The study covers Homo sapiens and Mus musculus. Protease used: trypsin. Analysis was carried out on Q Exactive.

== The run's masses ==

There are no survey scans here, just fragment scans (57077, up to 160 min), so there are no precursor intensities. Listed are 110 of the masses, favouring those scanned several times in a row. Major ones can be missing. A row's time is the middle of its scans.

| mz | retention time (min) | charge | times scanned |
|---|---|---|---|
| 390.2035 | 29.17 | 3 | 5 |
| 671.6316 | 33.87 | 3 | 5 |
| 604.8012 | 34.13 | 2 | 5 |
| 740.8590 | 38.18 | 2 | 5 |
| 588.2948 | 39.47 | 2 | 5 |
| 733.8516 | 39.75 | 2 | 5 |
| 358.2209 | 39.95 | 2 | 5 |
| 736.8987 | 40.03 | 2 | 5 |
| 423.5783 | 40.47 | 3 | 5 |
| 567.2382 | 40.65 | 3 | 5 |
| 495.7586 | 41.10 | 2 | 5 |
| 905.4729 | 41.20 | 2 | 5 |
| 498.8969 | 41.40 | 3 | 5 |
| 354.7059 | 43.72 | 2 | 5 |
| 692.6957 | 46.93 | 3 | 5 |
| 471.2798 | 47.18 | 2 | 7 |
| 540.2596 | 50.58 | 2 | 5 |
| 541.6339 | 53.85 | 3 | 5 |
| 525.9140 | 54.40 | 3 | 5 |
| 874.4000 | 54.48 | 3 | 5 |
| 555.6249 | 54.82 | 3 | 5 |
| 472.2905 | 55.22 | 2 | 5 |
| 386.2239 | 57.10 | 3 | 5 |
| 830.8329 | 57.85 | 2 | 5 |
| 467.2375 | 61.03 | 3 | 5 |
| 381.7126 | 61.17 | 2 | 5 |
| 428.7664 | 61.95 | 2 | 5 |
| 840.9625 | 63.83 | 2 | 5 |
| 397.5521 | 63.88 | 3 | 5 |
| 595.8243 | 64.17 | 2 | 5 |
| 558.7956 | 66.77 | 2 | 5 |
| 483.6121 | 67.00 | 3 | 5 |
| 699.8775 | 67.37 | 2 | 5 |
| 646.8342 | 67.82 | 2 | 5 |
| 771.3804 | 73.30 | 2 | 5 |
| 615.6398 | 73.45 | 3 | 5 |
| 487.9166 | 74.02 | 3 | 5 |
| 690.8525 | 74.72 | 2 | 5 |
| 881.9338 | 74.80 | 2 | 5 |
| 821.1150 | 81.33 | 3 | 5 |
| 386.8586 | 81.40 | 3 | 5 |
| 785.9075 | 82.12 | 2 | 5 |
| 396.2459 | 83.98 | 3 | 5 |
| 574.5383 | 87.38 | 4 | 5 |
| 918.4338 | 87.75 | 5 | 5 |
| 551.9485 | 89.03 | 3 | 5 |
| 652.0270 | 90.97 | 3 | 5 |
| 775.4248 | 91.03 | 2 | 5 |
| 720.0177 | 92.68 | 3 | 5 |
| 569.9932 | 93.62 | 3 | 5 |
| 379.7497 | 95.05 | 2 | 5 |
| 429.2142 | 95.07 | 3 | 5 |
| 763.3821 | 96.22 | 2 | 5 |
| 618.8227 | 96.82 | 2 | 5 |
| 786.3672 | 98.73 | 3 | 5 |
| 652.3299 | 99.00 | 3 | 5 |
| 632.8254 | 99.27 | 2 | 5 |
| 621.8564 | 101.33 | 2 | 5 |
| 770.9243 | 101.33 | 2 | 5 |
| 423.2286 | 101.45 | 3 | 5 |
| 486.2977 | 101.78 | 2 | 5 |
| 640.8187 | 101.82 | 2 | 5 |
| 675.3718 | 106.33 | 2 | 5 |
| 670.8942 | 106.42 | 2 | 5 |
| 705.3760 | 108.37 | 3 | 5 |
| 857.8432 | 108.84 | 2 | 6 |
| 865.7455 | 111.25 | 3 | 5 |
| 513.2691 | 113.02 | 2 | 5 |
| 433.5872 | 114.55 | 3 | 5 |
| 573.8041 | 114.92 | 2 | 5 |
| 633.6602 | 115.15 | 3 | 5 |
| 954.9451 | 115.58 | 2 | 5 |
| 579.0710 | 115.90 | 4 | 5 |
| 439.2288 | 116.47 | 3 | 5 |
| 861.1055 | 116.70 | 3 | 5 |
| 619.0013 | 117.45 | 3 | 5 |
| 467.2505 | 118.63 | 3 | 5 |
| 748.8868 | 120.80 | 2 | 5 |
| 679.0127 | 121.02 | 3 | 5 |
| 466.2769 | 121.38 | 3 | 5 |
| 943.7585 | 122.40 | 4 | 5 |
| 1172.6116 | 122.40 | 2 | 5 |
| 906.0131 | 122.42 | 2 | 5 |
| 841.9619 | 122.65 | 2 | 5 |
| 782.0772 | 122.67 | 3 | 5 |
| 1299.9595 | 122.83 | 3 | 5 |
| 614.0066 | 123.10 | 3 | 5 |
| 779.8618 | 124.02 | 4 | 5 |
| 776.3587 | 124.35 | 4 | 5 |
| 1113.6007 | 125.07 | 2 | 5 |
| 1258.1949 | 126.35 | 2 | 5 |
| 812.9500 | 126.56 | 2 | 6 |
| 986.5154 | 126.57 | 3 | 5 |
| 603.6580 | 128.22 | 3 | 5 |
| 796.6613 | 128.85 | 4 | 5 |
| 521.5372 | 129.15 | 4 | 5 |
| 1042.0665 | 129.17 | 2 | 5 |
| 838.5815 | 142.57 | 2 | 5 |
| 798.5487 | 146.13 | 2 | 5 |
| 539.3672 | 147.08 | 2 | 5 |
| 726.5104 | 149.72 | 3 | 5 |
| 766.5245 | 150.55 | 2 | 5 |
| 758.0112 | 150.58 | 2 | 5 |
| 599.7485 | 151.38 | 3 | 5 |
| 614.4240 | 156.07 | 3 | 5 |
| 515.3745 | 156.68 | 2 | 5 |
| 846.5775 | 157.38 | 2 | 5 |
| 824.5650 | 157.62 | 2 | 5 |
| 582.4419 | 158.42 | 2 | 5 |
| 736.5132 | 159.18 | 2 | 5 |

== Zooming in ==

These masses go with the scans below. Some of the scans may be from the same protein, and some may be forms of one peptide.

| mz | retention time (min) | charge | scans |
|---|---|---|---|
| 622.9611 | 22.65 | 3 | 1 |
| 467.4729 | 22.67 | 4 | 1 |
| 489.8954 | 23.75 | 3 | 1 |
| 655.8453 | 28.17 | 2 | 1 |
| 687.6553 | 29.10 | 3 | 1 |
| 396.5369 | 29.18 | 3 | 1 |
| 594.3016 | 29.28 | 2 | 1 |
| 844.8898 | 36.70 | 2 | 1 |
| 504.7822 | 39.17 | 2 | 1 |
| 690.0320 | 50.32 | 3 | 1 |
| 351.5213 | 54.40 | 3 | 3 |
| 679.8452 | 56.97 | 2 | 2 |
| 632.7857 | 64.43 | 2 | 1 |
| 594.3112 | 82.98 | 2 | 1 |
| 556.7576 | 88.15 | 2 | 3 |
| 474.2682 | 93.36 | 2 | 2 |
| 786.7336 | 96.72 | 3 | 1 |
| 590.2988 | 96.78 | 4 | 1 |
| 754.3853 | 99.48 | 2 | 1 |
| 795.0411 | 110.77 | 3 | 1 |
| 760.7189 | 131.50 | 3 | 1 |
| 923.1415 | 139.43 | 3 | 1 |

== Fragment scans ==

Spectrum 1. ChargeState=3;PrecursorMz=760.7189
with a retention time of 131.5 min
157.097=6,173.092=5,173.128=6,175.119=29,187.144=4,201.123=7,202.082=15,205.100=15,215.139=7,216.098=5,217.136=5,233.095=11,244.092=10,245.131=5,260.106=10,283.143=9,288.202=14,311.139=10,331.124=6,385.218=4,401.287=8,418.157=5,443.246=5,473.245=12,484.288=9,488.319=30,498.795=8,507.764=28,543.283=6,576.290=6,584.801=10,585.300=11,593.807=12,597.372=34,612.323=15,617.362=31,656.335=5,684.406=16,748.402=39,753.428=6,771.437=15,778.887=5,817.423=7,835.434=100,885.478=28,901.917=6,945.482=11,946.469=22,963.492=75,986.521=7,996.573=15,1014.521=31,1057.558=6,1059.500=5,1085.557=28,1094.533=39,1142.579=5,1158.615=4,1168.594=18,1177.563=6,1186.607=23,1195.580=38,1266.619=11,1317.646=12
Top candidate: LRDVLSSNEATMQSMESLLR
Estimated confidence: 99%
Next best: none
Protein: Myomegalin (PDE4DIP, Q5VU43)
Marked peaks:
- 835.43: y(7)
- 963.49: y(8)
- 1094.53: y(9)
- 748.40: y(6)
- 1195.58: y(10)
- 597.37: b(5)
- 1014.52: b(9)
- 617.36: y(5)
- 488.32: y(4)
- 175.12: y(1)
- 885.48: b(8)
- 507.76: b(9)++
- 1085.56: b(10)
- 1186.61: b(11)
- 946.47: y(8)-NH3
- 1168.59: b(11)-H2O
- 684.41: b(6)
- 202.08: int. SN
- 205.10: int. TM-CO
- 771.44: b(7)
- 288.20: y(2)
- 593.81: b(11)++
- 473.25: y(8)-H2O++
- 1317.65: b(12)
- 945.48: y(8)-H2O
- 1266.62: y(11)
- 585.30: b(11)-H2O++ iso1
- 233.10: int. TM
- 260.11: int. MQ
- 584.80: b(11)-H2O++
- 244.09: int. NE
- 484.29: b(4)
- 401.29: y(3)
- 201.12: int. LS
- 986.52: a(9)
- 817.42: y(7)-H2O
- 1057.56: a(10)
- 543.28: b(10)++
- 753.43: b(7)-H2O
- 1177.56: y(10)-H2O
- 173.13: int. LS-CO
- 331.12: int. SNE
- 173.09: int. AT
- 418.16: int. SSNE
- 216.10: int. QS
- 443.25: b(8)++
- 385.22: b(3)
- 1158.62: a(11)

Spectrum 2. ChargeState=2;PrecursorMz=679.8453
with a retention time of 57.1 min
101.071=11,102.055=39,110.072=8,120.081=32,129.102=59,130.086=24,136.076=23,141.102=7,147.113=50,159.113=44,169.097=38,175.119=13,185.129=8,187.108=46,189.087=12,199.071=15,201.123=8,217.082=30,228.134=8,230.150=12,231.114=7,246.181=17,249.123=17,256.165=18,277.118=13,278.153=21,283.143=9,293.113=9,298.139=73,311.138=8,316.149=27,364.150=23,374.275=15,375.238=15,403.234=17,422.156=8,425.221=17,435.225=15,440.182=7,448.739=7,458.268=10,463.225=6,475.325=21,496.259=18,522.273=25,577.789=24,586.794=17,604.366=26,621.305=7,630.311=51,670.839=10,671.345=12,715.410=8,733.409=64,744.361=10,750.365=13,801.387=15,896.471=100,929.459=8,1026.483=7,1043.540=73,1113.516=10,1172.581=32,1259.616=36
Top candidate: VSEFYEETKVK
Estimated confidence: 99%
Next best: none
Protein: Probable bifunctional dTTP/UTP pyrophosphatase/methyltransferase protein (ASMTL, O95671)
Marked peaks:
- 896.47: y(7)
- 1043.54: y(8)
- 298.14: b(3)-H2O
- 733.41: y(6)
- 129.10: y(1)-H2O
- 630.31: y(10)++
- 147.11: y(1)
- 187.11: b(2)
- 159.11: a(2)
- 102.06: immonium E
- 169.10: b(2)-H2O
- 1259.62: y(10)
- 120.08: immonium F
- 1172.58: y(9)
- 217.08: int. SE
- 316.15: b(3)
- 604.37: y(5)
- 522.27: y(8)++
- 577.79: y(9)-H2O++
- 130.09: y(1)-NH3
- 364.15: int. SEF
- 136.08: immonium Y
- 475.33: y(4)
- 249.12: int. EF-CO
- 586.79: y(9)++
- 246.18: y(2)
- 374.28: y(3)
- 199.07: int. SE-H2O
- 277.12: int. EF
- 230.15: int. TK
- 671.35: parent-H2O++ iso1
- 189.09: int. SE-CO
- 670.84: parent-H2O++
- 1113.52: b(9)
- 283.14: int. FY-CO
- 293.11: int. YE
- 311.14: int. FY
- 422.16: int. YEE
- 440.18: int. EFY
- 448.74: y(7)++
- 621.31: y(10)-H2O++

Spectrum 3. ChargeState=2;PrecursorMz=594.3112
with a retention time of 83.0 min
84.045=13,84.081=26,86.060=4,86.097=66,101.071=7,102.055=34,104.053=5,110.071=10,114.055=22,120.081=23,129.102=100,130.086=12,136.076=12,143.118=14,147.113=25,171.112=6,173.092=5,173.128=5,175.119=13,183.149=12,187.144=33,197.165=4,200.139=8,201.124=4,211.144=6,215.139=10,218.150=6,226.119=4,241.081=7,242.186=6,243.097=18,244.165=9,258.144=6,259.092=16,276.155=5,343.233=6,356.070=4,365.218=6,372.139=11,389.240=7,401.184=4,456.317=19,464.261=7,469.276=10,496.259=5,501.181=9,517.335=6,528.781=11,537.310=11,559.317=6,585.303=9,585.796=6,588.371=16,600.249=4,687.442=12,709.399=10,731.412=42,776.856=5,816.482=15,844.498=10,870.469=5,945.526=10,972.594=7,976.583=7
Top candidate: (ac)-AEEEVAKLEK
Estimated confidence: 99%
Next best: none
Protein: Rabankyrin-5 (ANKFY1, Q9P2R3)
Marked peaks:
- 129.10: y(1)-H2O
- 86.10: immonium L/I
- 102.06: immonium E
- 84.08: immonium K-NH3
- 147.11: y(1)
- 114.06: b(1)
- 243.10: b(2)
- 588.37: y(5)
- 816.48: y(7)
- 84.05: immonium E-H2O
- 130.09: y(1)-NH3
- 687.44: y(6)
- 528.78: y(9)-H2O++
- 372.14: b(3)
- 945.53: y(8)
- 501.18: b(4)
- 585.30: parent-H2O++
- 389.24: y(3)
- 464.26: y(8)-H2O++
- 517.34: y(4)
- 258.14: y(2)-H2O
- 585.80: parent-NH3++
- 276.16: y(2)
- 86.06: a(1)
- 600.25: b(5)
Another precursor seems to contribute: TLKIPAMTIAK/2 at m/z 593.87, with b(2) 215.14, y(2) 218.15, b(3) 343.23, b(4) 456.32, y(7) 731.41, y(8) 844.50, y(9) 972.59

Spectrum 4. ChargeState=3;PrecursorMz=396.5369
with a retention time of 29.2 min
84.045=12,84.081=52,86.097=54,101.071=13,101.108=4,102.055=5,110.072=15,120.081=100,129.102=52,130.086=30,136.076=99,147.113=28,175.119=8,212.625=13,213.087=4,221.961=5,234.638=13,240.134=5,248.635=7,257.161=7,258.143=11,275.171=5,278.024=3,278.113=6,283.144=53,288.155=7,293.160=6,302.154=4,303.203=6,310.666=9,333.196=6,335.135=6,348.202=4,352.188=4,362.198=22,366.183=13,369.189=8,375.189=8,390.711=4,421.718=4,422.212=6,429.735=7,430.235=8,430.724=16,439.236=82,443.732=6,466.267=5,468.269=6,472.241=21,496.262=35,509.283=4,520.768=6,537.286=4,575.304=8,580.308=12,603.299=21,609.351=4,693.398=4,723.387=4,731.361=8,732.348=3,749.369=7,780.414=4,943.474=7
Top candidate: FYPDRPHQK
Estimated confidence: 99%
Next best: none
Protein: Ubiquitin carboxyl-terminal hydrolase 7 (USP7, Q93009)
Marked peaks:
- 120.08: immonium F
- 136.08: immonium Y
- 439.24: y(7)++
- 283.14: a(2)
- 84.08: immonium K-NH3
- 129.10: y(1)-H2O
- 130.09: y(1)-NH3
- 147.11: y(1)
- 603.30: int. PDRPH
- 430.72: y(7)-NH3++
- 110.07: immonium H
- 101.07: immonium Q
- 84.05: immonium Q-NH3
- 258.14: y(2)-NH3
- 369.19: int. PDR
- 731.36: int. PDRPHQ
- 430.24: y(7)-H2O++
- 257.16: y(2)-H2O
- 520.77: y(8)++
- 293.16: y(7)+++
- 333.20: y(5)++
- 275.17: y(2)
- 509.28: y(4)
- 780.41: y(6)
- 390.71: y(6)++
- 213.09: int. PD
- 101.11: immonium K

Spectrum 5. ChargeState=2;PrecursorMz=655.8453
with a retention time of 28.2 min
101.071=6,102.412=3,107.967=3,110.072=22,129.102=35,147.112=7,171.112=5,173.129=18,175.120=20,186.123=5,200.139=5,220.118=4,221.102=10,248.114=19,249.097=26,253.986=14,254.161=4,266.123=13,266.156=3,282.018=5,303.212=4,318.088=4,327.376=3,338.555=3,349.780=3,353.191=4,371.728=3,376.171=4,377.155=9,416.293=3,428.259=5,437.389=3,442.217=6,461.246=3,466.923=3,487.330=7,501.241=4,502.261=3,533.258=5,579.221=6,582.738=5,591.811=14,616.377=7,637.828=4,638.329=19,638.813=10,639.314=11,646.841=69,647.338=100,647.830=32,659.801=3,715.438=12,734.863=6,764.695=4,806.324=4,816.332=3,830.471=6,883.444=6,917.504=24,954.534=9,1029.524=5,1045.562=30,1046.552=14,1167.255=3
Top candidate: QHQSDVEALKR
Estimated confidence: 99%
Next best: none
Protein: TRIO and F-actin-binding protein (TRIOBP, Q9H2D6)
Marked peaks:
- 647.34: parent-NH3++
- 646.84: parent-H2O++
- 1045.56: y(9)
- 249.10: b(2)-NH3
- 917.50: y(8)
- 110.07: immonium H
- 175.12: y(1)
- 248.11: b(2)-H2O
- 591.81: y(10)++
- 266.12: b(2)
- 715.44: y(6)
- 377.16: b(3)-NH3
- 616.38: y(5)
- 487.33: y(4)
- 579.22: b(5)-NH3
- 830.47: y(7)
- 101.07: a(1)
- 806.32: b(7)-H2O
- 303.21: y(2)
- 376.17: b(3)-H2O
- 416.29: y(3)

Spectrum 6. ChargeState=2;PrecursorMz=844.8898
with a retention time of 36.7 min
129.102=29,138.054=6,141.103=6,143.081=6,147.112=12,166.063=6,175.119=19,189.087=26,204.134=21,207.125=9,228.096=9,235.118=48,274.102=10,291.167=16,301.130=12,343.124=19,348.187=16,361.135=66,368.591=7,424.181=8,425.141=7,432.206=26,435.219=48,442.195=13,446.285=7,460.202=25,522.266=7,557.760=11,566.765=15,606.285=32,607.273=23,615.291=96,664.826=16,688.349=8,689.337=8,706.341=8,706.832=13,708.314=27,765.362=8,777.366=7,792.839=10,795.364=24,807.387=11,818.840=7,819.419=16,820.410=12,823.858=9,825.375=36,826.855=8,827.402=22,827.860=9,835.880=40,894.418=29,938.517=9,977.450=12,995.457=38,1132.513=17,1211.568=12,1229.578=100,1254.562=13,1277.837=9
Top candidate: STGDVPHTSVTGDSGSGK
Estimated confidence: 99%
Next best: none
Protein: Ubiquitin carboxyl-terminal hydrolase 8 (USP8, P40818)
Marked peaks:
- 1229.58: y(13)
- 615.29: y(13)++
- 361.14: b(4)
- 235.12: int. PH
- 435.22: y(5)
- 835.88: parent-H2O++
- 995.46: y(11)
- 606.29: y(13)-H2O++
- 129.10: y(1)-H2O
- 894.42: y(10)
- 708.31: y(8)
- 189.09: b(2)
- 432.21: a(5)
- 460.20: b(5)
- 795.36: b(8)
- 607.27: y(7)
- 204.13: y(2)
- 343.12: b(4)-H2O
- 1132.51: y(12)
- 348.19: y(4)
- 291.17: y(3)
- 664.83: y(14)++
- 566.77: y(12)++
- 442.20: b(5)-H2O
- 1254.56: b(13)
- 147.11: y(1)
- 1211.57: y(13)-H2O
- 977.45: y(11)-H2O
- 557.76: y(12)-H2O++
- 807.39: y(9)
- 274.10: int. TGD
- 228.10: b(3)-H2O
- 207.13: int. PH-CO
- 522.27: int. PHTSV

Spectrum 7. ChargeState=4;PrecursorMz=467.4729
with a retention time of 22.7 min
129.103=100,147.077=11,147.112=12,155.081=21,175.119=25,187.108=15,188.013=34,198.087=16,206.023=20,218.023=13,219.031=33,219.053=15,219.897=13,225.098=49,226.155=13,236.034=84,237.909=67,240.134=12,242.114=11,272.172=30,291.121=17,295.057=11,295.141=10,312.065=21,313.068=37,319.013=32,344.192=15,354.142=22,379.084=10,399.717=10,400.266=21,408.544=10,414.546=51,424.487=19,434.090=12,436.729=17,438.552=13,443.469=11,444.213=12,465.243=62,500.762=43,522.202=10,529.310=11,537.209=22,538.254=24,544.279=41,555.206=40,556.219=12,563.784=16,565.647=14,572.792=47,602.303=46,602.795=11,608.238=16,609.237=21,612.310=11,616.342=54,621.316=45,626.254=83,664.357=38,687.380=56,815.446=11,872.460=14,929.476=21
Top candidate: SHESNAPGSAGGQASEKPR
Estimated confidence: 99%
Next best: none
Protein: Mitotic deacetylase-associated SANT domain protein (MIDEAS, Q6PJG2)
Marked peaks:
- 626.25: b(6)
- 465.24: y(9)++
- 687.38: y(6)
- 616.34: y(5)
- 414.55: y(13)+++
- 225.10: b(2)
- 572.79: y(12)++
- 621.32: y(13)++
- 500.76: y(10)++
- 544.28: y(11)++
- 272.17: y(2)
- 175.12: y(1)
- 354.14: b(3)
- 537.21: b(5)-H2O
- 155.08: int. PG
- 400.27: y(3)
- 929.48: y(9)
- 436.73: y(8)++
- 563.78: y(12)-H2O++
- 608.24: b(6)-H2O
- 344.19: y(6)++
- 872.46: y(8)
- 226.16: int. KP
- 612.31: y(13)-H2O++
- 242.11: int. PGS
- 815.45: y(7)
- 529.31: y(4)

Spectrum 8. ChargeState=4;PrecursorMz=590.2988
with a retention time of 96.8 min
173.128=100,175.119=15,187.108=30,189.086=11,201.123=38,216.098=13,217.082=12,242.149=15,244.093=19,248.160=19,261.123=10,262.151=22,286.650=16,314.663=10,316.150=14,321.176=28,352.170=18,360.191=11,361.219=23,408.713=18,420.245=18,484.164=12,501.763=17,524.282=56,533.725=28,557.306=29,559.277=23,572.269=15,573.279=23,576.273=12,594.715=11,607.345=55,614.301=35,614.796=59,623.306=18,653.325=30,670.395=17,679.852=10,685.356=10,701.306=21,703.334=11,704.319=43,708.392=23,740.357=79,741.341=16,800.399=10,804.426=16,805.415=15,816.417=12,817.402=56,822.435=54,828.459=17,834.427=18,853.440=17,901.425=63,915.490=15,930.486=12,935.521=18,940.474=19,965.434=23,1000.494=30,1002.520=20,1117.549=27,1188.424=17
Top candidate: SLDLKDNDVIQDSSSALHVSSK
Estimated confidence: 99%
Next best: none
Protein: Zinc finger FYVE domain-containing protein 16 (ZFYVE16, Q7Z3T8)
Marked peaks:
- 173.13: a(2)
- 901.43: b(8)
- 614.80: y(12)-NH3++
- 201.12: b(2)
- 614.30: y(12)-H2O++
- 1000.49: b(9)
- 557.31: y(5)
- 321.18: y(3)
- 1117.55: y(11)
- 559.28: y(11)++
- 1002.52: y(10)
- 623.31: y(12)++
- 420.25: y(4)
- 828.46: y(8)
- 670.40: y(6)
- 501.76: y(10)++
- 915.49: y(9)
- 316.15: b(3)
- 679.85: y(13)++

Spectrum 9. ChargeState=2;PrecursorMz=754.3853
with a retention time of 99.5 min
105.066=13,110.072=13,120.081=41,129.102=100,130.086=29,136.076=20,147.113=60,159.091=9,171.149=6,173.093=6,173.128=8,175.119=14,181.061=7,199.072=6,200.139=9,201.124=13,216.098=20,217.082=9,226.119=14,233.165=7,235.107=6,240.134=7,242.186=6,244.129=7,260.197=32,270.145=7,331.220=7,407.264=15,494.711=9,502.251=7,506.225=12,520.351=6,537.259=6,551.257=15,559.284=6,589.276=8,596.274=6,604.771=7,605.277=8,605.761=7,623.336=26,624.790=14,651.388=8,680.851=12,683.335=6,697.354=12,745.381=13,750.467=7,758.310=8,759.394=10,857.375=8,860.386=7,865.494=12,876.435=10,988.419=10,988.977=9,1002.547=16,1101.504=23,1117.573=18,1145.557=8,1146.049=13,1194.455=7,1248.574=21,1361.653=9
Top candidate: FDKDHDVMLFLK
Estimated confidence: 99%
Next best: none
Protein: Ubiquitin carboxyl-terminal hydrolase 7 (USP7, Q93009)
Marked peaks:
- 129.10: y(1)-H2O
- 147.11: y(1)
- 120.08: immonium F
- 260.20: y(2)
- 130.09: y(1)-NH3
- 623.34: y(10)++
- 1101.50: b(9)
- 1248.57: b(10)
- 1117.57: y(9)
- 1002.55: y(8)
- 407.26: y(3)
- 551.26: b(9)++
- 624.79: b(10)++
- 110.07: immonium H
- 745.38: parent-H2O++
- 506.23: b(4)
- 680.85: y(11)++
- 865.49: y(7)
- 988.42: b(8)
- 494.71: b(8)++
- 1361.65: b(11)
- 857.38: b(7)
- 758.31: b(6)
- 651.39: y(5)
- 750.47: y(6)
- 244.13: int. DK
- 235.11: a(2)
- 242.19: y(2)-H2O
- 559.28: y(9)++
- 520.35: y(4)

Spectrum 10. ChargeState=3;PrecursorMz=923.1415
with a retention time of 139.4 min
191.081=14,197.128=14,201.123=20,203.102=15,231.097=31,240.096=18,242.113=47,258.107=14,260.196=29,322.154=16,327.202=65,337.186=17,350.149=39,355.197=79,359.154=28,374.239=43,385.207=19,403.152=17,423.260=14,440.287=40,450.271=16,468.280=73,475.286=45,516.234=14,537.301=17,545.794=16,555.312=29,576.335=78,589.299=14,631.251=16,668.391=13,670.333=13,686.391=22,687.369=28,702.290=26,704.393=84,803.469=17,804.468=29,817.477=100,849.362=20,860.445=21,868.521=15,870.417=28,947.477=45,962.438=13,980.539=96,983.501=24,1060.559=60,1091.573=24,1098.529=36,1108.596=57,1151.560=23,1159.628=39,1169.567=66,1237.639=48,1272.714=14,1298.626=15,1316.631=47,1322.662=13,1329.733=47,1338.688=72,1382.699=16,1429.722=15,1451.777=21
Top candidate: SGPLISDAELDAFLTEQYLQTTNIK
Estimated confidence: 99%
Next best: none
Protein: Zinc finger FYVE domain-containing protein 16 (ZFYVE16, Q7Z3T8)
Marked peaks:
- 817.48: y(7)
- 980.54: y(8)
- 704.39: y(6)
- 355.20: b(4)
- 576.34: y(5)
- 468.28: b(5)
- 1338.69: y(11)
- 1169.57: b(12)
- 327.20: a(4)
- 1108.60: y(9)
- 1237.64: y(10)
- 242.11: b(3)
- 1316.63: b(13)
- 475.29: y(4)
- 374.24: y(3)
- 440.29: a(5)
- 1098.53: b(11)
- 231.10: int. TE
- 260.20: y(2)
- 555.31: b(6)
- 870.42: b(9)
- 359.15: int. TEQ
- 687.37: y(6)-NH3
- 983.50: b(10)
- 1091.57: y(9)-NH3
- 1151.56: b(12)-H2O
- 1451.78: y(12)
- 201.12: int. IS
- 240.10: int. EQ-H2O
- 337.19: b(4)-H2O
- 537.30: b(6)-H2O
- 450.27: b(5)-H2O
- 545.79: y(9)-H2O++
- 1298.63: b(13)-H2O
- 203.10: int. TT
- 1429.72: b(14)
- 258.11: int. EQ
- 670.33: b(7)

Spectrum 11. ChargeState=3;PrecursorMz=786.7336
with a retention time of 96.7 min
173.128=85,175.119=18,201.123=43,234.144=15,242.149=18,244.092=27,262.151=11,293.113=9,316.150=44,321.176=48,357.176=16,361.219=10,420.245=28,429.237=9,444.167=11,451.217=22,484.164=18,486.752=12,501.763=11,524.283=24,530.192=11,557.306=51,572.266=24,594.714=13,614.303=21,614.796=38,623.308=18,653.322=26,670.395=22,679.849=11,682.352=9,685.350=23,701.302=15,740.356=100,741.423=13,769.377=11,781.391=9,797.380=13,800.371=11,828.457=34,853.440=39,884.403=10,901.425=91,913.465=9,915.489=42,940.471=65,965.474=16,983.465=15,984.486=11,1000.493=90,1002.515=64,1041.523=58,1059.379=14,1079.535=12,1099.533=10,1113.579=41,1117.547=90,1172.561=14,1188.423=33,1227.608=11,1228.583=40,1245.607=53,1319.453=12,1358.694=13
Same neutral mass as scan 8, in a different charge state and at about the same time. Shared peaks include that scan's y(5), y(8), y(9), y(10), y(10)++, y(11), y(12)++ and y(13)++.
Top candidate: SLDLKDNDVIQDSSSALHVSSK
Estimated confidence: 99%
Next best: none
Protein: Zinc finger FYVE domain-containing protein 16 (ZFYVE16, Q7Z3T8)
Marked peaks:
- 901.43: b(8)
- 1000.49: b(9)
- 1117.55: y(11)
- 173.13: a(2)
- 1002.52: y(10)
- 1245.61: y(12)
- 557.31: y(5)
- 321.18: y(3)
- 316.15: b(3)
- 201.12: b(2)
- 915.49: y(9)
- 1113.58: b(10)
- 1228.58: y(12)-NH3
- 614.80: y(12)-NH3++
- 828.46: y(8)
- 420.25: y(4)
- 244.09: int. QD
- 451.22: b(8)++
- 614.30: y(12)-H2O++
- 242.15: int. IQ
- 623.31: y(12)++
- 965.47: y(18)++
- 357.18: int. IQD
- 234.14: y(2)
- 983.47: b(9)-NH3
- 741.42: y(7)
- 1358.69: y(13)
- 1079.54: y(20)++
- 800.37: b(15)-H2O++
- 501.76: y(10)++
- 679.85: y(13)++
- 769.38: b(7)-NH3
- 884.40: b(8)-NH3
- 1099.53: y(11)-H2O
- 429.24: b(4)

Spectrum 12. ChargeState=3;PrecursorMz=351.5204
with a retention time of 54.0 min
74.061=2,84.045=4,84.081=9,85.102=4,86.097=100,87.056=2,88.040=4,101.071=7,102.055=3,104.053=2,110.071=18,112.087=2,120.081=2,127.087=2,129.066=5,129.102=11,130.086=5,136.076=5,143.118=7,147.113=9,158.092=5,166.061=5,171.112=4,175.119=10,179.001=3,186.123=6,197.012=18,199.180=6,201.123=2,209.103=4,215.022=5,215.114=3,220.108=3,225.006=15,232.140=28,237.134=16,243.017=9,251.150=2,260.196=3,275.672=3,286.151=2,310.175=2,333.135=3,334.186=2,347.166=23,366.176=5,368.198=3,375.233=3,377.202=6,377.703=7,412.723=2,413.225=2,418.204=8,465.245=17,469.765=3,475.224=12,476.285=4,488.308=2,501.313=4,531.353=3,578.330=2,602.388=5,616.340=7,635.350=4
Top candidate: VHIDIGADGR
Estimated confidence: 99%
Next best: none
Protein: Heterogeneous nuclear ribonucleoprotein H3 (HNRNPH3, P31942)
Marked peaks:
- 86.10: immonium L/I
- 232.14: y(2)
- 347.17: y(3)
- 110.07: immonium H
- 465.25: b(4)
- 237.13: b(2)
- 475.22: y(5)
- 175.12: y(1)
- 418.20: y(4)
- 101.07: int. GA-CO
- 143.12: int. IG-CO
- 158.09: y(1)-NH3
- 129.07: int. GA
- 366.18: int. HID
- 88.04: immonium D
- 171.11: int. IG
- 635.35: b(6)
- 215.11: y(2)-NH3
- 251.15: int. HI
- 578.33: b(5)
- 112.09: immonium R-NH3

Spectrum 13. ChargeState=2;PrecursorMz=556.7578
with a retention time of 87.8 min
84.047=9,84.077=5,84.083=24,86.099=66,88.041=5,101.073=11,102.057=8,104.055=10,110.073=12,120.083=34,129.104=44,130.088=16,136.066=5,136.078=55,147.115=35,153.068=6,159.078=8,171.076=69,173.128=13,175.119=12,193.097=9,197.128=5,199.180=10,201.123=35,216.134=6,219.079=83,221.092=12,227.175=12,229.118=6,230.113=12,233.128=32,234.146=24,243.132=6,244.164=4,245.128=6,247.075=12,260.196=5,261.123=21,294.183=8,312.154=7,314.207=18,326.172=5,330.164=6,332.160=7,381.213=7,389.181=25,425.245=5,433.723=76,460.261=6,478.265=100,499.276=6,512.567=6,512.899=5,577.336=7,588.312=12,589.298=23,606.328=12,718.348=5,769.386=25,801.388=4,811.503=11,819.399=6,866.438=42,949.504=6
Top candidate: DMPYQPFSK
Estimated confidence: 99%
Next best: none
Protein: Eukaryotic translation initiation factor 3 subunit D (EIF3D, O15371)
Marked peaks:
- 478.27: y(4)
- 219.08: a(2)
- 433.72: y(7)++
- 136.08: immonium Y
- 866.44: y(7)
- 147.12: y(1)
- 120.08: immonium F
- 233.13: int. PY-CO
- 769.39: y(6)
- 389.18: int. PYQ
- 234.15: y(2)
- 589.30: y(5)-NH3
- 261.12: int. PY
- 130.09: y(1)-NH3
- 588.31: y(5)-H2O
- 606.33: y(5)
- 247.08: b(2)
- 104.06: immonium M
- 381.21: y(3)
- 332.16: int. PFS
- 460.26: y(4)-H2O
- 245.13: int. PF
- 216.13: y(2)-H2O

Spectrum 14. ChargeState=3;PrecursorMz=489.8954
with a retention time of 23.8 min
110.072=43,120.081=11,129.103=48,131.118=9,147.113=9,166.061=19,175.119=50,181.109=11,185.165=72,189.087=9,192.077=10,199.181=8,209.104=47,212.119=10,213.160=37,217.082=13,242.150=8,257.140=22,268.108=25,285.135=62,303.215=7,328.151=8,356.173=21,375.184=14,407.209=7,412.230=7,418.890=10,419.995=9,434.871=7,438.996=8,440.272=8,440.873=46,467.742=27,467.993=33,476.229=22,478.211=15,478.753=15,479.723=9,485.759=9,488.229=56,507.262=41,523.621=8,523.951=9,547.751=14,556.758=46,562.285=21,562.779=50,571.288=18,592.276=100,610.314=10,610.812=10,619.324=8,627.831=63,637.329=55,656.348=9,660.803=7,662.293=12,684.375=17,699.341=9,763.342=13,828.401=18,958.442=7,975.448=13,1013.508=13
Top candidate: FHAHPESSERDR
Estimated confidence: 99%
Next best: none
Protein: Myomegalin (PDE4DIP, Q5VU43)
Marked peaks:
- 592.28: y(10)++
- 285.14: b(2)
- 488.23: y(8)++
- 175.12: y(1)
- 440.87: y(11)+++
- 556.76: y(9)++
- 110.07: immonium H
- 257.14: a(2)
- 356.17: b(3)
- 547.75: y(9)-H2O++
- 375.18: y(6)++
- 975.45: y(8)
- 120.08: immonium F
- 660.80: y(11)++
Another precursor seems to contribute: VLLQGKGDSEHKR/3 at m/z 489.61, with b(2) 213.16, y(2) 303.22, y(3) 440.27, y(5) 656.35, y(7) 828.40, y(9) 1013.51

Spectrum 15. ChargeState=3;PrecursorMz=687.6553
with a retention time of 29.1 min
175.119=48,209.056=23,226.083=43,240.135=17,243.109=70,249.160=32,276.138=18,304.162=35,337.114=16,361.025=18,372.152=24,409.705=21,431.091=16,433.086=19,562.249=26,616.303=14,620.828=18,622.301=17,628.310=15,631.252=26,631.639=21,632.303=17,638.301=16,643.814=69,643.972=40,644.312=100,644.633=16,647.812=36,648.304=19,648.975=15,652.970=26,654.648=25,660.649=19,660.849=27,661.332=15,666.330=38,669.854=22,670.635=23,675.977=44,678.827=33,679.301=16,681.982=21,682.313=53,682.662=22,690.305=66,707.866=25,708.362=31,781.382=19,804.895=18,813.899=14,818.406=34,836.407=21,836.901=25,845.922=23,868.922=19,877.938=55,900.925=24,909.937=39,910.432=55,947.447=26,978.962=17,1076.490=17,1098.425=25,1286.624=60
Top candidate: NQEQM(ox)KPLEEKQEEER
Estimated confidence: 99%
Next best: none
Protein: 26S proteasome regulatory subunit 4 (PSMC1, P62191)
Marked peaks:
- 644.31: y(10)++ iso1
- 243.11: b(2)
- 643.81: y(10)++
- 690.31: y(5)
- 1286.62: y(10)
- 877.94: y(14)-CH4SO++
- 910.43: y(14)++ iso1
- 175.12: y(1)
- 226.08: b(2)-NH3
- 909.94: y(14)++
- 666.33: parent-CH4SO+++
- 304.16: y(2)
- 818.41: y(6)
- 708.36: y(11)++ iso1
- 947.45: y(7)
- 562.25: y(4)
- 836.90: y(13)-NH3++
- 707.87: y(11)++
- 900.93: y(14)-H2O++
- 372.15: b(3)
- 681.98: parent-NH3+++
- 409.71: y(6)++
- 836.41: y(13)-H2O++
- 781.38: y(12)++
- 1076.49: y(8)

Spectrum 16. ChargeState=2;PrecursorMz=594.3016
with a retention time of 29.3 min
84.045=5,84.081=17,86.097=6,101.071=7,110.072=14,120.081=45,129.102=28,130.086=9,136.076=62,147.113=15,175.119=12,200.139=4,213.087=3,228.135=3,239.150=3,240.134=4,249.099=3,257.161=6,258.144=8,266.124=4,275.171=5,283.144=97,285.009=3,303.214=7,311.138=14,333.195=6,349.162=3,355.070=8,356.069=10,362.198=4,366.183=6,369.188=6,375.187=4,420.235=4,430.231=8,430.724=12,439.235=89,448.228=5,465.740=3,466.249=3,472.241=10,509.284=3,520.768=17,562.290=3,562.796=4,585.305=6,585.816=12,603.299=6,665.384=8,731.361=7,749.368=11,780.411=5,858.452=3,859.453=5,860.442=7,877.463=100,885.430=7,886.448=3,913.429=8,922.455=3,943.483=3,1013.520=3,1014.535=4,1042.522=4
The same neutral mass as scan 4, in a different charge state and at about the same time. Recurring here: that scan's y(1), y(2), y(4), y(5)++, y(6), y(7)++ and y(8)++.
Top candidate: FYPDRPHQK
Estimated confidence: 99%
Next best: none
Protein: Ubiquitin carboxyl-terminal hydrolase 7 (USP7, Q93009)
Marked peaks:
- 877.46: y(7)
- 283.14: a(2)
- 439.24: y(7)++
- 136.08: immonium Y
- 120.08: immonium F
- 129.10: y(1)-H2O
- 84.08: immonium K-NH3
- 520.77: y(8)++
- 147.11: y(1)
- 311.14: b(2)
- 110.07: immonium H
- 430.72: y(7)-NH3++
- 130.09: y(1)-NH3
- 430.23: y(7)-H2O++
- 665.38: y(5)
- 258.14: y(2)-NH3
- 913.43: b(7)
- 860.44: y(7)-NH3
- 101.07: immonium Q
- 885.43: a(7)
- 731.36: int. PDRPHQ
- 333.20: y(5)++
- 369.19: int. PDR
- 603.30: int. PDRPH
- 257.16: y(2)-H2O
- 275.17: y(2)
- 859.45: y(7)-H2O
- 84.05: immonium Q-NH3
- 780.41: y(6)
- 266.12: int. HQ
- 509.28: y(4)
- 213.09: int. PD

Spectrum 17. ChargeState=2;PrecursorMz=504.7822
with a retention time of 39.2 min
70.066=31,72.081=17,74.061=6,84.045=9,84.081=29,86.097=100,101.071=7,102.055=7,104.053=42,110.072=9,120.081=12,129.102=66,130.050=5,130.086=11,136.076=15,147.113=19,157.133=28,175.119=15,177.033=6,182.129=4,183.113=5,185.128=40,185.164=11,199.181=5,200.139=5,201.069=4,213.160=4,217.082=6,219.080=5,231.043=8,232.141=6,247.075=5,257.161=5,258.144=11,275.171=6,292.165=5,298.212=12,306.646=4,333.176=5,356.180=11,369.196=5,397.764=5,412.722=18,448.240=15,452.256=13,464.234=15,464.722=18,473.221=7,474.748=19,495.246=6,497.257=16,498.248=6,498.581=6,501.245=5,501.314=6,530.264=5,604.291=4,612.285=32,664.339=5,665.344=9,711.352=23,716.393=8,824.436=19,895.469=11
Top candidate: IALVDQHGR
Estimated confidence: 99%
Next best: none
Protein: Malonate--CoA ligase ACSF3, mitochondrial (ACSF3, Q4G176)
Marked peaks:
- 86.10: immonium L/I
- 185.13: b(2)
- 612.29: y(5)
- 157.13: a(2)
- 711.35: y(6)
- 824.44: y(7)
- 412.72: y(7)++
- 72.08: immonium V
- 497.26: y(4)
- 448.24: y(8)++
- 175.12: y(1)
- 298.21: b(3)
- 185.16: int. LV-CO
- 895.47: y(8)
- 356.18: y(6)++
- 110.07: immonium H
- 84.05: immonium Q-NH3
- 101.07: immonium Q
- 232.14: y(2)
- 369.20: y(3)
- 213.16: int. LV
- 306.65: y(5)++

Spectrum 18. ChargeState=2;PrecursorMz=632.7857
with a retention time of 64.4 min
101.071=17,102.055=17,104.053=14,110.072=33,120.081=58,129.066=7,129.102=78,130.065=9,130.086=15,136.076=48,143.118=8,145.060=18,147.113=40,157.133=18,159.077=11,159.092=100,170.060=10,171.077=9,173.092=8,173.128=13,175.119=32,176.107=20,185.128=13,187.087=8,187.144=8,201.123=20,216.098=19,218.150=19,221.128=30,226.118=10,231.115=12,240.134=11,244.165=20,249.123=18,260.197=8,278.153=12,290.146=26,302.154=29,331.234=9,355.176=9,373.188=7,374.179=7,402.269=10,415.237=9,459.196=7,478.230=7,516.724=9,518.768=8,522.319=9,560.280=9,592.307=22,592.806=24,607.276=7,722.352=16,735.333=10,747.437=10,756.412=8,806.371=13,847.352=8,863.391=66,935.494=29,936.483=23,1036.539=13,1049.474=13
Top candidate: SGAWGAQEAEMK
Estimated confidence: 99%
Next best: none
Protein: EH domain-binding protein 1-like protein 1 (EHBP1L1, Q8N3D4)
Marked peaks:
- 159.09: immonium W
- 129.10: y(1)-H2O
- 863.39: y(8)
- 147.11: y(1)
- 216.10: b(3)
- 145.06: b(2)
- 101.07: immonium Q
- 102.06: immonium E
- 130.09: y(1)-NH3
- 104.05: immonium M
- 1049.47: y(9)
- 806.37: y(7)
- 278.15: y(2)
- 735.33: y(6)
- 516.72: y(9)-NH3++
- 607.28: y(5)
- 478.23: y(4)
- 459.20: b(5)

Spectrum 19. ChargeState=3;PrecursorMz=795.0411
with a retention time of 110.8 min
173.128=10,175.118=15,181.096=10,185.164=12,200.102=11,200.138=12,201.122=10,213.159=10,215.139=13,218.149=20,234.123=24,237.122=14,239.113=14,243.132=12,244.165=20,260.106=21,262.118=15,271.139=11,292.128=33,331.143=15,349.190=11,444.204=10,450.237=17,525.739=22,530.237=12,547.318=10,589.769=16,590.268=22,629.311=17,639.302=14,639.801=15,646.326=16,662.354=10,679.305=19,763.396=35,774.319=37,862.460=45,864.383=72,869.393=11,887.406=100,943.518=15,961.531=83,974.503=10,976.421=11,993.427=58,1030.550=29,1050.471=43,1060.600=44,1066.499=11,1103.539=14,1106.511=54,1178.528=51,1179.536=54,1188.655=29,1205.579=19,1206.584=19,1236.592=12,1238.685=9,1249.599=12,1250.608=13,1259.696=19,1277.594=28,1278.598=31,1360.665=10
Top candidate: ERETEELYQVIEGQNDTMAK
Estimated confidence: 99%
Next best: none
Protein: Myomegalin (PDE4DIP, Q5VU43)
Marked peaks:
- 887.41: b(7)
- 864.38: y(8)
- 993.43: y(9)
- 1106.51: y(10)
- 1179.54: b(9) iso1
- 1178.53: b(9)
- 1050.47: b(8)
- 774.32: b(6)
- 292.13: int. YQ
- 1278.60: b(10) iso1
- 1277.59: b(10)
- 590.27: b(9)++ iso1
- 525.74: b(8)++
- 218.15: y(2)
- 1206.58: y(11) iso1
- 1205.58: y(11)
- 679.31: y(6)
- 450.24: y(4)
- 589.77: b(9)++
- 639.80: b(10)++ iso1
- 639.30: b(10)++
- 1250.61: a(10) iso1
- 215.14: int. EL-CO
- 243.13: int. EL
- 1249.60: a(10)
- 200.14: y(2)-H2O
- 185.16: int. VI-CO
- 349.19: y(3)
- 869.39: b(7)-H2O
- 201.12: y(2)-NH3
- 444.20: b(7)++
- 213.16: int. VI

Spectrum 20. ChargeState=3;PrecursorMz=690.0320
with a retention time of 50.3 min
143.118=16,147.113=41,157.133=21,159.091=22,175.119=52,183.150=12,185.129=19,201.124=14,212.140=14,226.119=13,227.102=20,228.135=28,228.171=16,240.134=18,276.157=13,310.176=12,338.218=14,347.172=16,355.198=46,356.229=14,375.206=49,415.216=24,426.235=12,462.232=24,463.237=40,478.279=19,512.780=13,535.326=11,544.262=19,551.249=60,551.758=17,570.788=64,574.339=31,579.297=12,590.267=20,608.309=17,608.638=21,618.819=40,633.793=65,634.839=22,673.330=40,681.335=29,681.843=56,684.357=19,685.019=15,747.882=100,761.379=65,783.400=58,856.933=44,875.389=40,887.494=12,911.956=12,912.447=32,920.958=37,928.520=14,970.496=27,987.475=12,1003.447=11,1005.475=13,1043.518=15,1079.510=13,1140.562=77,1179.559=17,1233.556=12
Top candidate: KVQFAPEKPGPQPSAETTR
Estimated confidence: 99%
Next best: none
Protein: Beta-arrestin-2 (ARRB2, P32121)
Marked peaks:
- 747.88: y(14)++
- 1140.56: y(11)
- 761.38: y(7)
- 570.79: y(11)++
- 783.40: y(15)++
- 175.12: y(1)
- 375.21: int. VQF
- 355.20: int. PEK
- 856.93: y(16)++
- 920.96: y(17)++
- 912.45: y(17)-NH3++
- 574.34: b(5)
- 228.14: int. VQ
- 970.50: y(18)++
- 634.84: y(12)++
- 227.10: int. PE
- 684.36: parent-NH3+++
- 228.17: b(2)
- 347.17: int. QFA
- 1043.52: y(10)
- 338.22: b(3)-H2O
- 356.23: b(3)
- 928.52: b(8)
- 226.12: int. PQ
- 911.96: y(17)-H2O++
- 426.24: int. APEK

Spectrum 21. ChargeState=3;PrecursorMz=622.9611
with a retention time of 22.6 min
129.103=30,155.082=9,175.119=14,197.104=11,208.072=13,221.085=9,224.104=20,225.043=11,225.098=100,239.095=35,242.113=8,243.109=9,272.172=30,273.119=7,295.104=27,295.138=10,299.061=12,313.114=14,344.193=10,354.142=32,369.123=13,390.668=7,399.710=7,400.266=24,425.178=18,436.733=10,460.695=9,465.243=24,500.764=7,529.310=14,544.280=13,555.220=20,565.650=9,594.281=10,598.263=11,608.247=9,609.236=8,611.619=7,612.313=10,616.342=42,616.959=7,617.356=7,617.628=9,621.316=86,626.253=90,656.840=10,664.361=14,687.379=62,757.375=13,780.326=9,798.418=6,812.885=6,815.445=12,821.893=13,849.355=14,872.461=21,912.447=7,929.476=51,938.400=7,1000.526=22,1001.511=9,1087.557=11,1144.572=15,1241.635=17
The same neutral mass as scan 7, in a different charge state and at about the same time. Recurring here: that scan's y(7), y(8), y(8)++, y(9), y(9)++, y(10)++, y(11)++ and y(13)++.
Top candidate: SHESNAPGSAGGQASEKPR
Estimated confidence: 99%
Next best: none
Protein: Mitotic deacetylase-associated SANT domain protein (MIDEAS, Q6PJG2)
Marked peaks:
- 225.10: b(2)
- 626.25: b(6)
- 621.32: y(13)++
- 687.38: y(6)
- 929.48: y(9)
- 616.34: y(5)
- 354.14: b(3)
- 272.17: y(2)
- 400.27: y(3)
- 465.24: y(9)++
- 1000.53: y(10)
- 872.46: y(8)
- 555.22: b(5)
- 224.10: int. PGS-H2O
- 425.18: b(9)-H2O++
- 1241.64: y(13)
- 1144.57: y(12)
- 529.31: y(4)
- 849.36: b(9)-H2O
- 175.12: y(1)
- 821.89: y(17)++
- 757.38: y(16)++
- 544.28: y(11)++
- 815.45: y(7)
- 197.10: a(2)
- 598.26: a(6)
- 1087.56: y(11)
- 436.73: y(8)++
- 344.19: y(6)++
- 656.84: y(14)++
- 612.31: y(13)-H2O++
- 155.08: int. PG
- 780.33: b(8)
- 460.70: b(10)-H2O++
- 608.25: b(6)-H2O
- 243.11: int. GGQ
- 242.11: int. PGS
- 609.24: b(6)-NH3
- 399.71: y(7)-NH3++
- 500.76: y(10)++
- 912.45: y(9)-NH3
- 938.40: b(10)
- 273.12: int. SNA
- 616.96: parent-H2O+++
- 390.67: b(8)++
- 798.42: y(7)-NH3
- 812.89: y(17)-H2O++

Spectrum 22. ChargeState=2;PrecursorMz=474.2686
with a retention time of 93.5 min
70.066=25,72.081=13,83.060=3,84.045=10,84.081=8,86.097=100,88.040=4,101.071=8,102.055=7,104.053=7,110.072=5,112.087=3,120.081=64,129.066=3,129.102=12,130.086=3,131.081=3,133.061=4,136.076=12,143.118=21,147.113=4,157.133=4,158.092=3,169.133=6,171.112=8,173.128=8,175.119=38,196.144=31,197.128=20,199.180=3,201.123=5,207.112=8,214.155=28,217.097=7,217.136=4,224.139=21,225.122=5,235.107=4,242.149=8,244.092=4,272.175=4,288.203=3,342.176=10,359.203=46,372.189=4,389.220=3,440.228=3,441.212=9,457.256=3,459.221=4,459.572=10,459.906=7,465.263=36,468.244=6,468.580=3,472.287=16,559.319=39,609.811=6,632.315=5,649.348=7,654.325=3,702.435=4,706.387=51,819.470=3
Top candidate: QLFSLPSR
Estimated confidence: 99%
Next best: none
Protein: Zinc finger FYVE domain-containing protein 16 (ZFYVE16, Q7Z3T8)
Marked peaks:
- 86.10: immonium L/I
- 120.08: immonium F
- 706.39: y(6)
- 359.20: y(3)
- 559.32: y(5)
- 175.12: y(1)
- 465.26: parent-H2O++
- 214.16: a(2)
- 70.07: immonium P
- 224.14: b(2)-H2O
- 472.29: y(4)
- 342.18: y(3)-NH3
- 84.05: immonium Q-NH3
- 101.07: a(1)
- 242.15: b(2)
- 207.11: int. FS-CO
- 173.13: int. SL-CO
- 217.10: int. FS-H2O
- 201.12: int. SL
- 225.12: b(2)-NH3
- 459.22: b(4)-NH3
- 235.11: int. FS
- 372.19: b(3)-NH3
- 158.09: y(1)-NH3
- 819.47: y(7)
- 112.09: immonium R-NH3
- 389.22: b(3)

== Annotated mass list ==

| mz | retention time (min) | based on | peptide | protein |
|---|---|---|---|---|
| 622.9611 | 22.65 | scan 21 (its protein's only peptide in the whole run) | SHESNAPGSAGGQASEKPR | MIDEAS (rests on one peptide) |
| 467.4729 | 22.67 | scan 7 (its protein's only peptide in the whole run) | SHESNAPGSAGGQASEKPR | MIDEAS (rests on one peptide) |
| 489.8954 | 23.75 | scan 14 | FHAHPESSERDR | PDE4DIP |
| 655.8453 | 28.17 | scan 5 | QHQSDVEALKR | TRIOBP |
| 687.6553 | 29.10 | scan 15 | NQEQM(ox)KPLEEKQEEER | PSMC1 |
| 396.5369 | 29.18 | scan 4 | FYPDRPHQK | USP7 |
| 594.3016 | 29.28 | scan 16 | FYPDRPHQK | USP7 |
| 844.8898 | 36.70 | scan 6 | STGDVPHTSVTGDSGSGK | USP8 |
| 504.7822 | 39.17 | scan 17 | IALVDQHGR | ACSF3 |
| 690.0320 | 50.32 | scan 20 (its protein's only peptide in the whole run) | KVQFAPEKPGPQPSAETTR | ARRB2 (rests on one peptide) |
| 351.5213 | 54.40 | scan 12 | VHIDIGADGR | HNRNPH3 |
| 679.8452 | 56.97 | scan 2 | VSEFYEETKVK | ASMTL |
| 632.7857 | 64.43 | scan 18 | SGAWGAQEAEMK | EHBP1L1 |
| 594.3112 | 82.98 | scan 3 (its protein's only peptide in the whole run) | (ac)-AEEEVAKLEK | ANKFY1 (rests on one peptide) |
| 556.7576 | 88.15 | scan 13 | DMPYQPFSK | EIF3D |
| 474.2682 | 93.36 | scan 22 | QLFSLPSR | ZFYVE16 |
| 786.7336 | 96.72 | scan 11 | SLDLKDNDVIQDSSSALHVSSK | ZFYVE16 |
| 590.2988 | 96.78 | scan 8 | SLDLKDNDVIQDSSSALHVSSK | ZFYVE16 |
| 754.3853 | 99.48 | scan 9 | FDKDHDVMLFLK | USP7 |
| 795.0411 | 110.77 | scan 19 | ERETEELYQVIEGQNDTMAK | PDE4DIP |
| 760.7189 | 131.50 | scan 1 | LRDVLSSNEATMQSMESLLR | PDE4DIP |
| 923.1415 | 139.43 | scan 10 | SGPLISDAELDAFLTEQYLQTTNIK | ZFYVE16 |

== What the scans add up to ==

- Scans 1, 14 and 19: 3 peptides of Myomegalin (PDE4DIP, Q5VU43). These scans cover residues 294-313, 523-542 and 890-901 of its 2346 residues.
- Scans 4, 9 and 16: 2 peptides of Ubiquitin carboxyl-terminal hydrolase 7 (USP7, Q93009). These scans cover residues 105-113 and 679-690 of its 1102 residues.
- Scans 8, 10, 11 and 22: 3 peptides of Zinc finger FYVE domain-containing protein 16 (ZFYVE16, Q7Z3T8). These scans cover residues 348-369, 524-548 and 651-658 of its 1539 residues.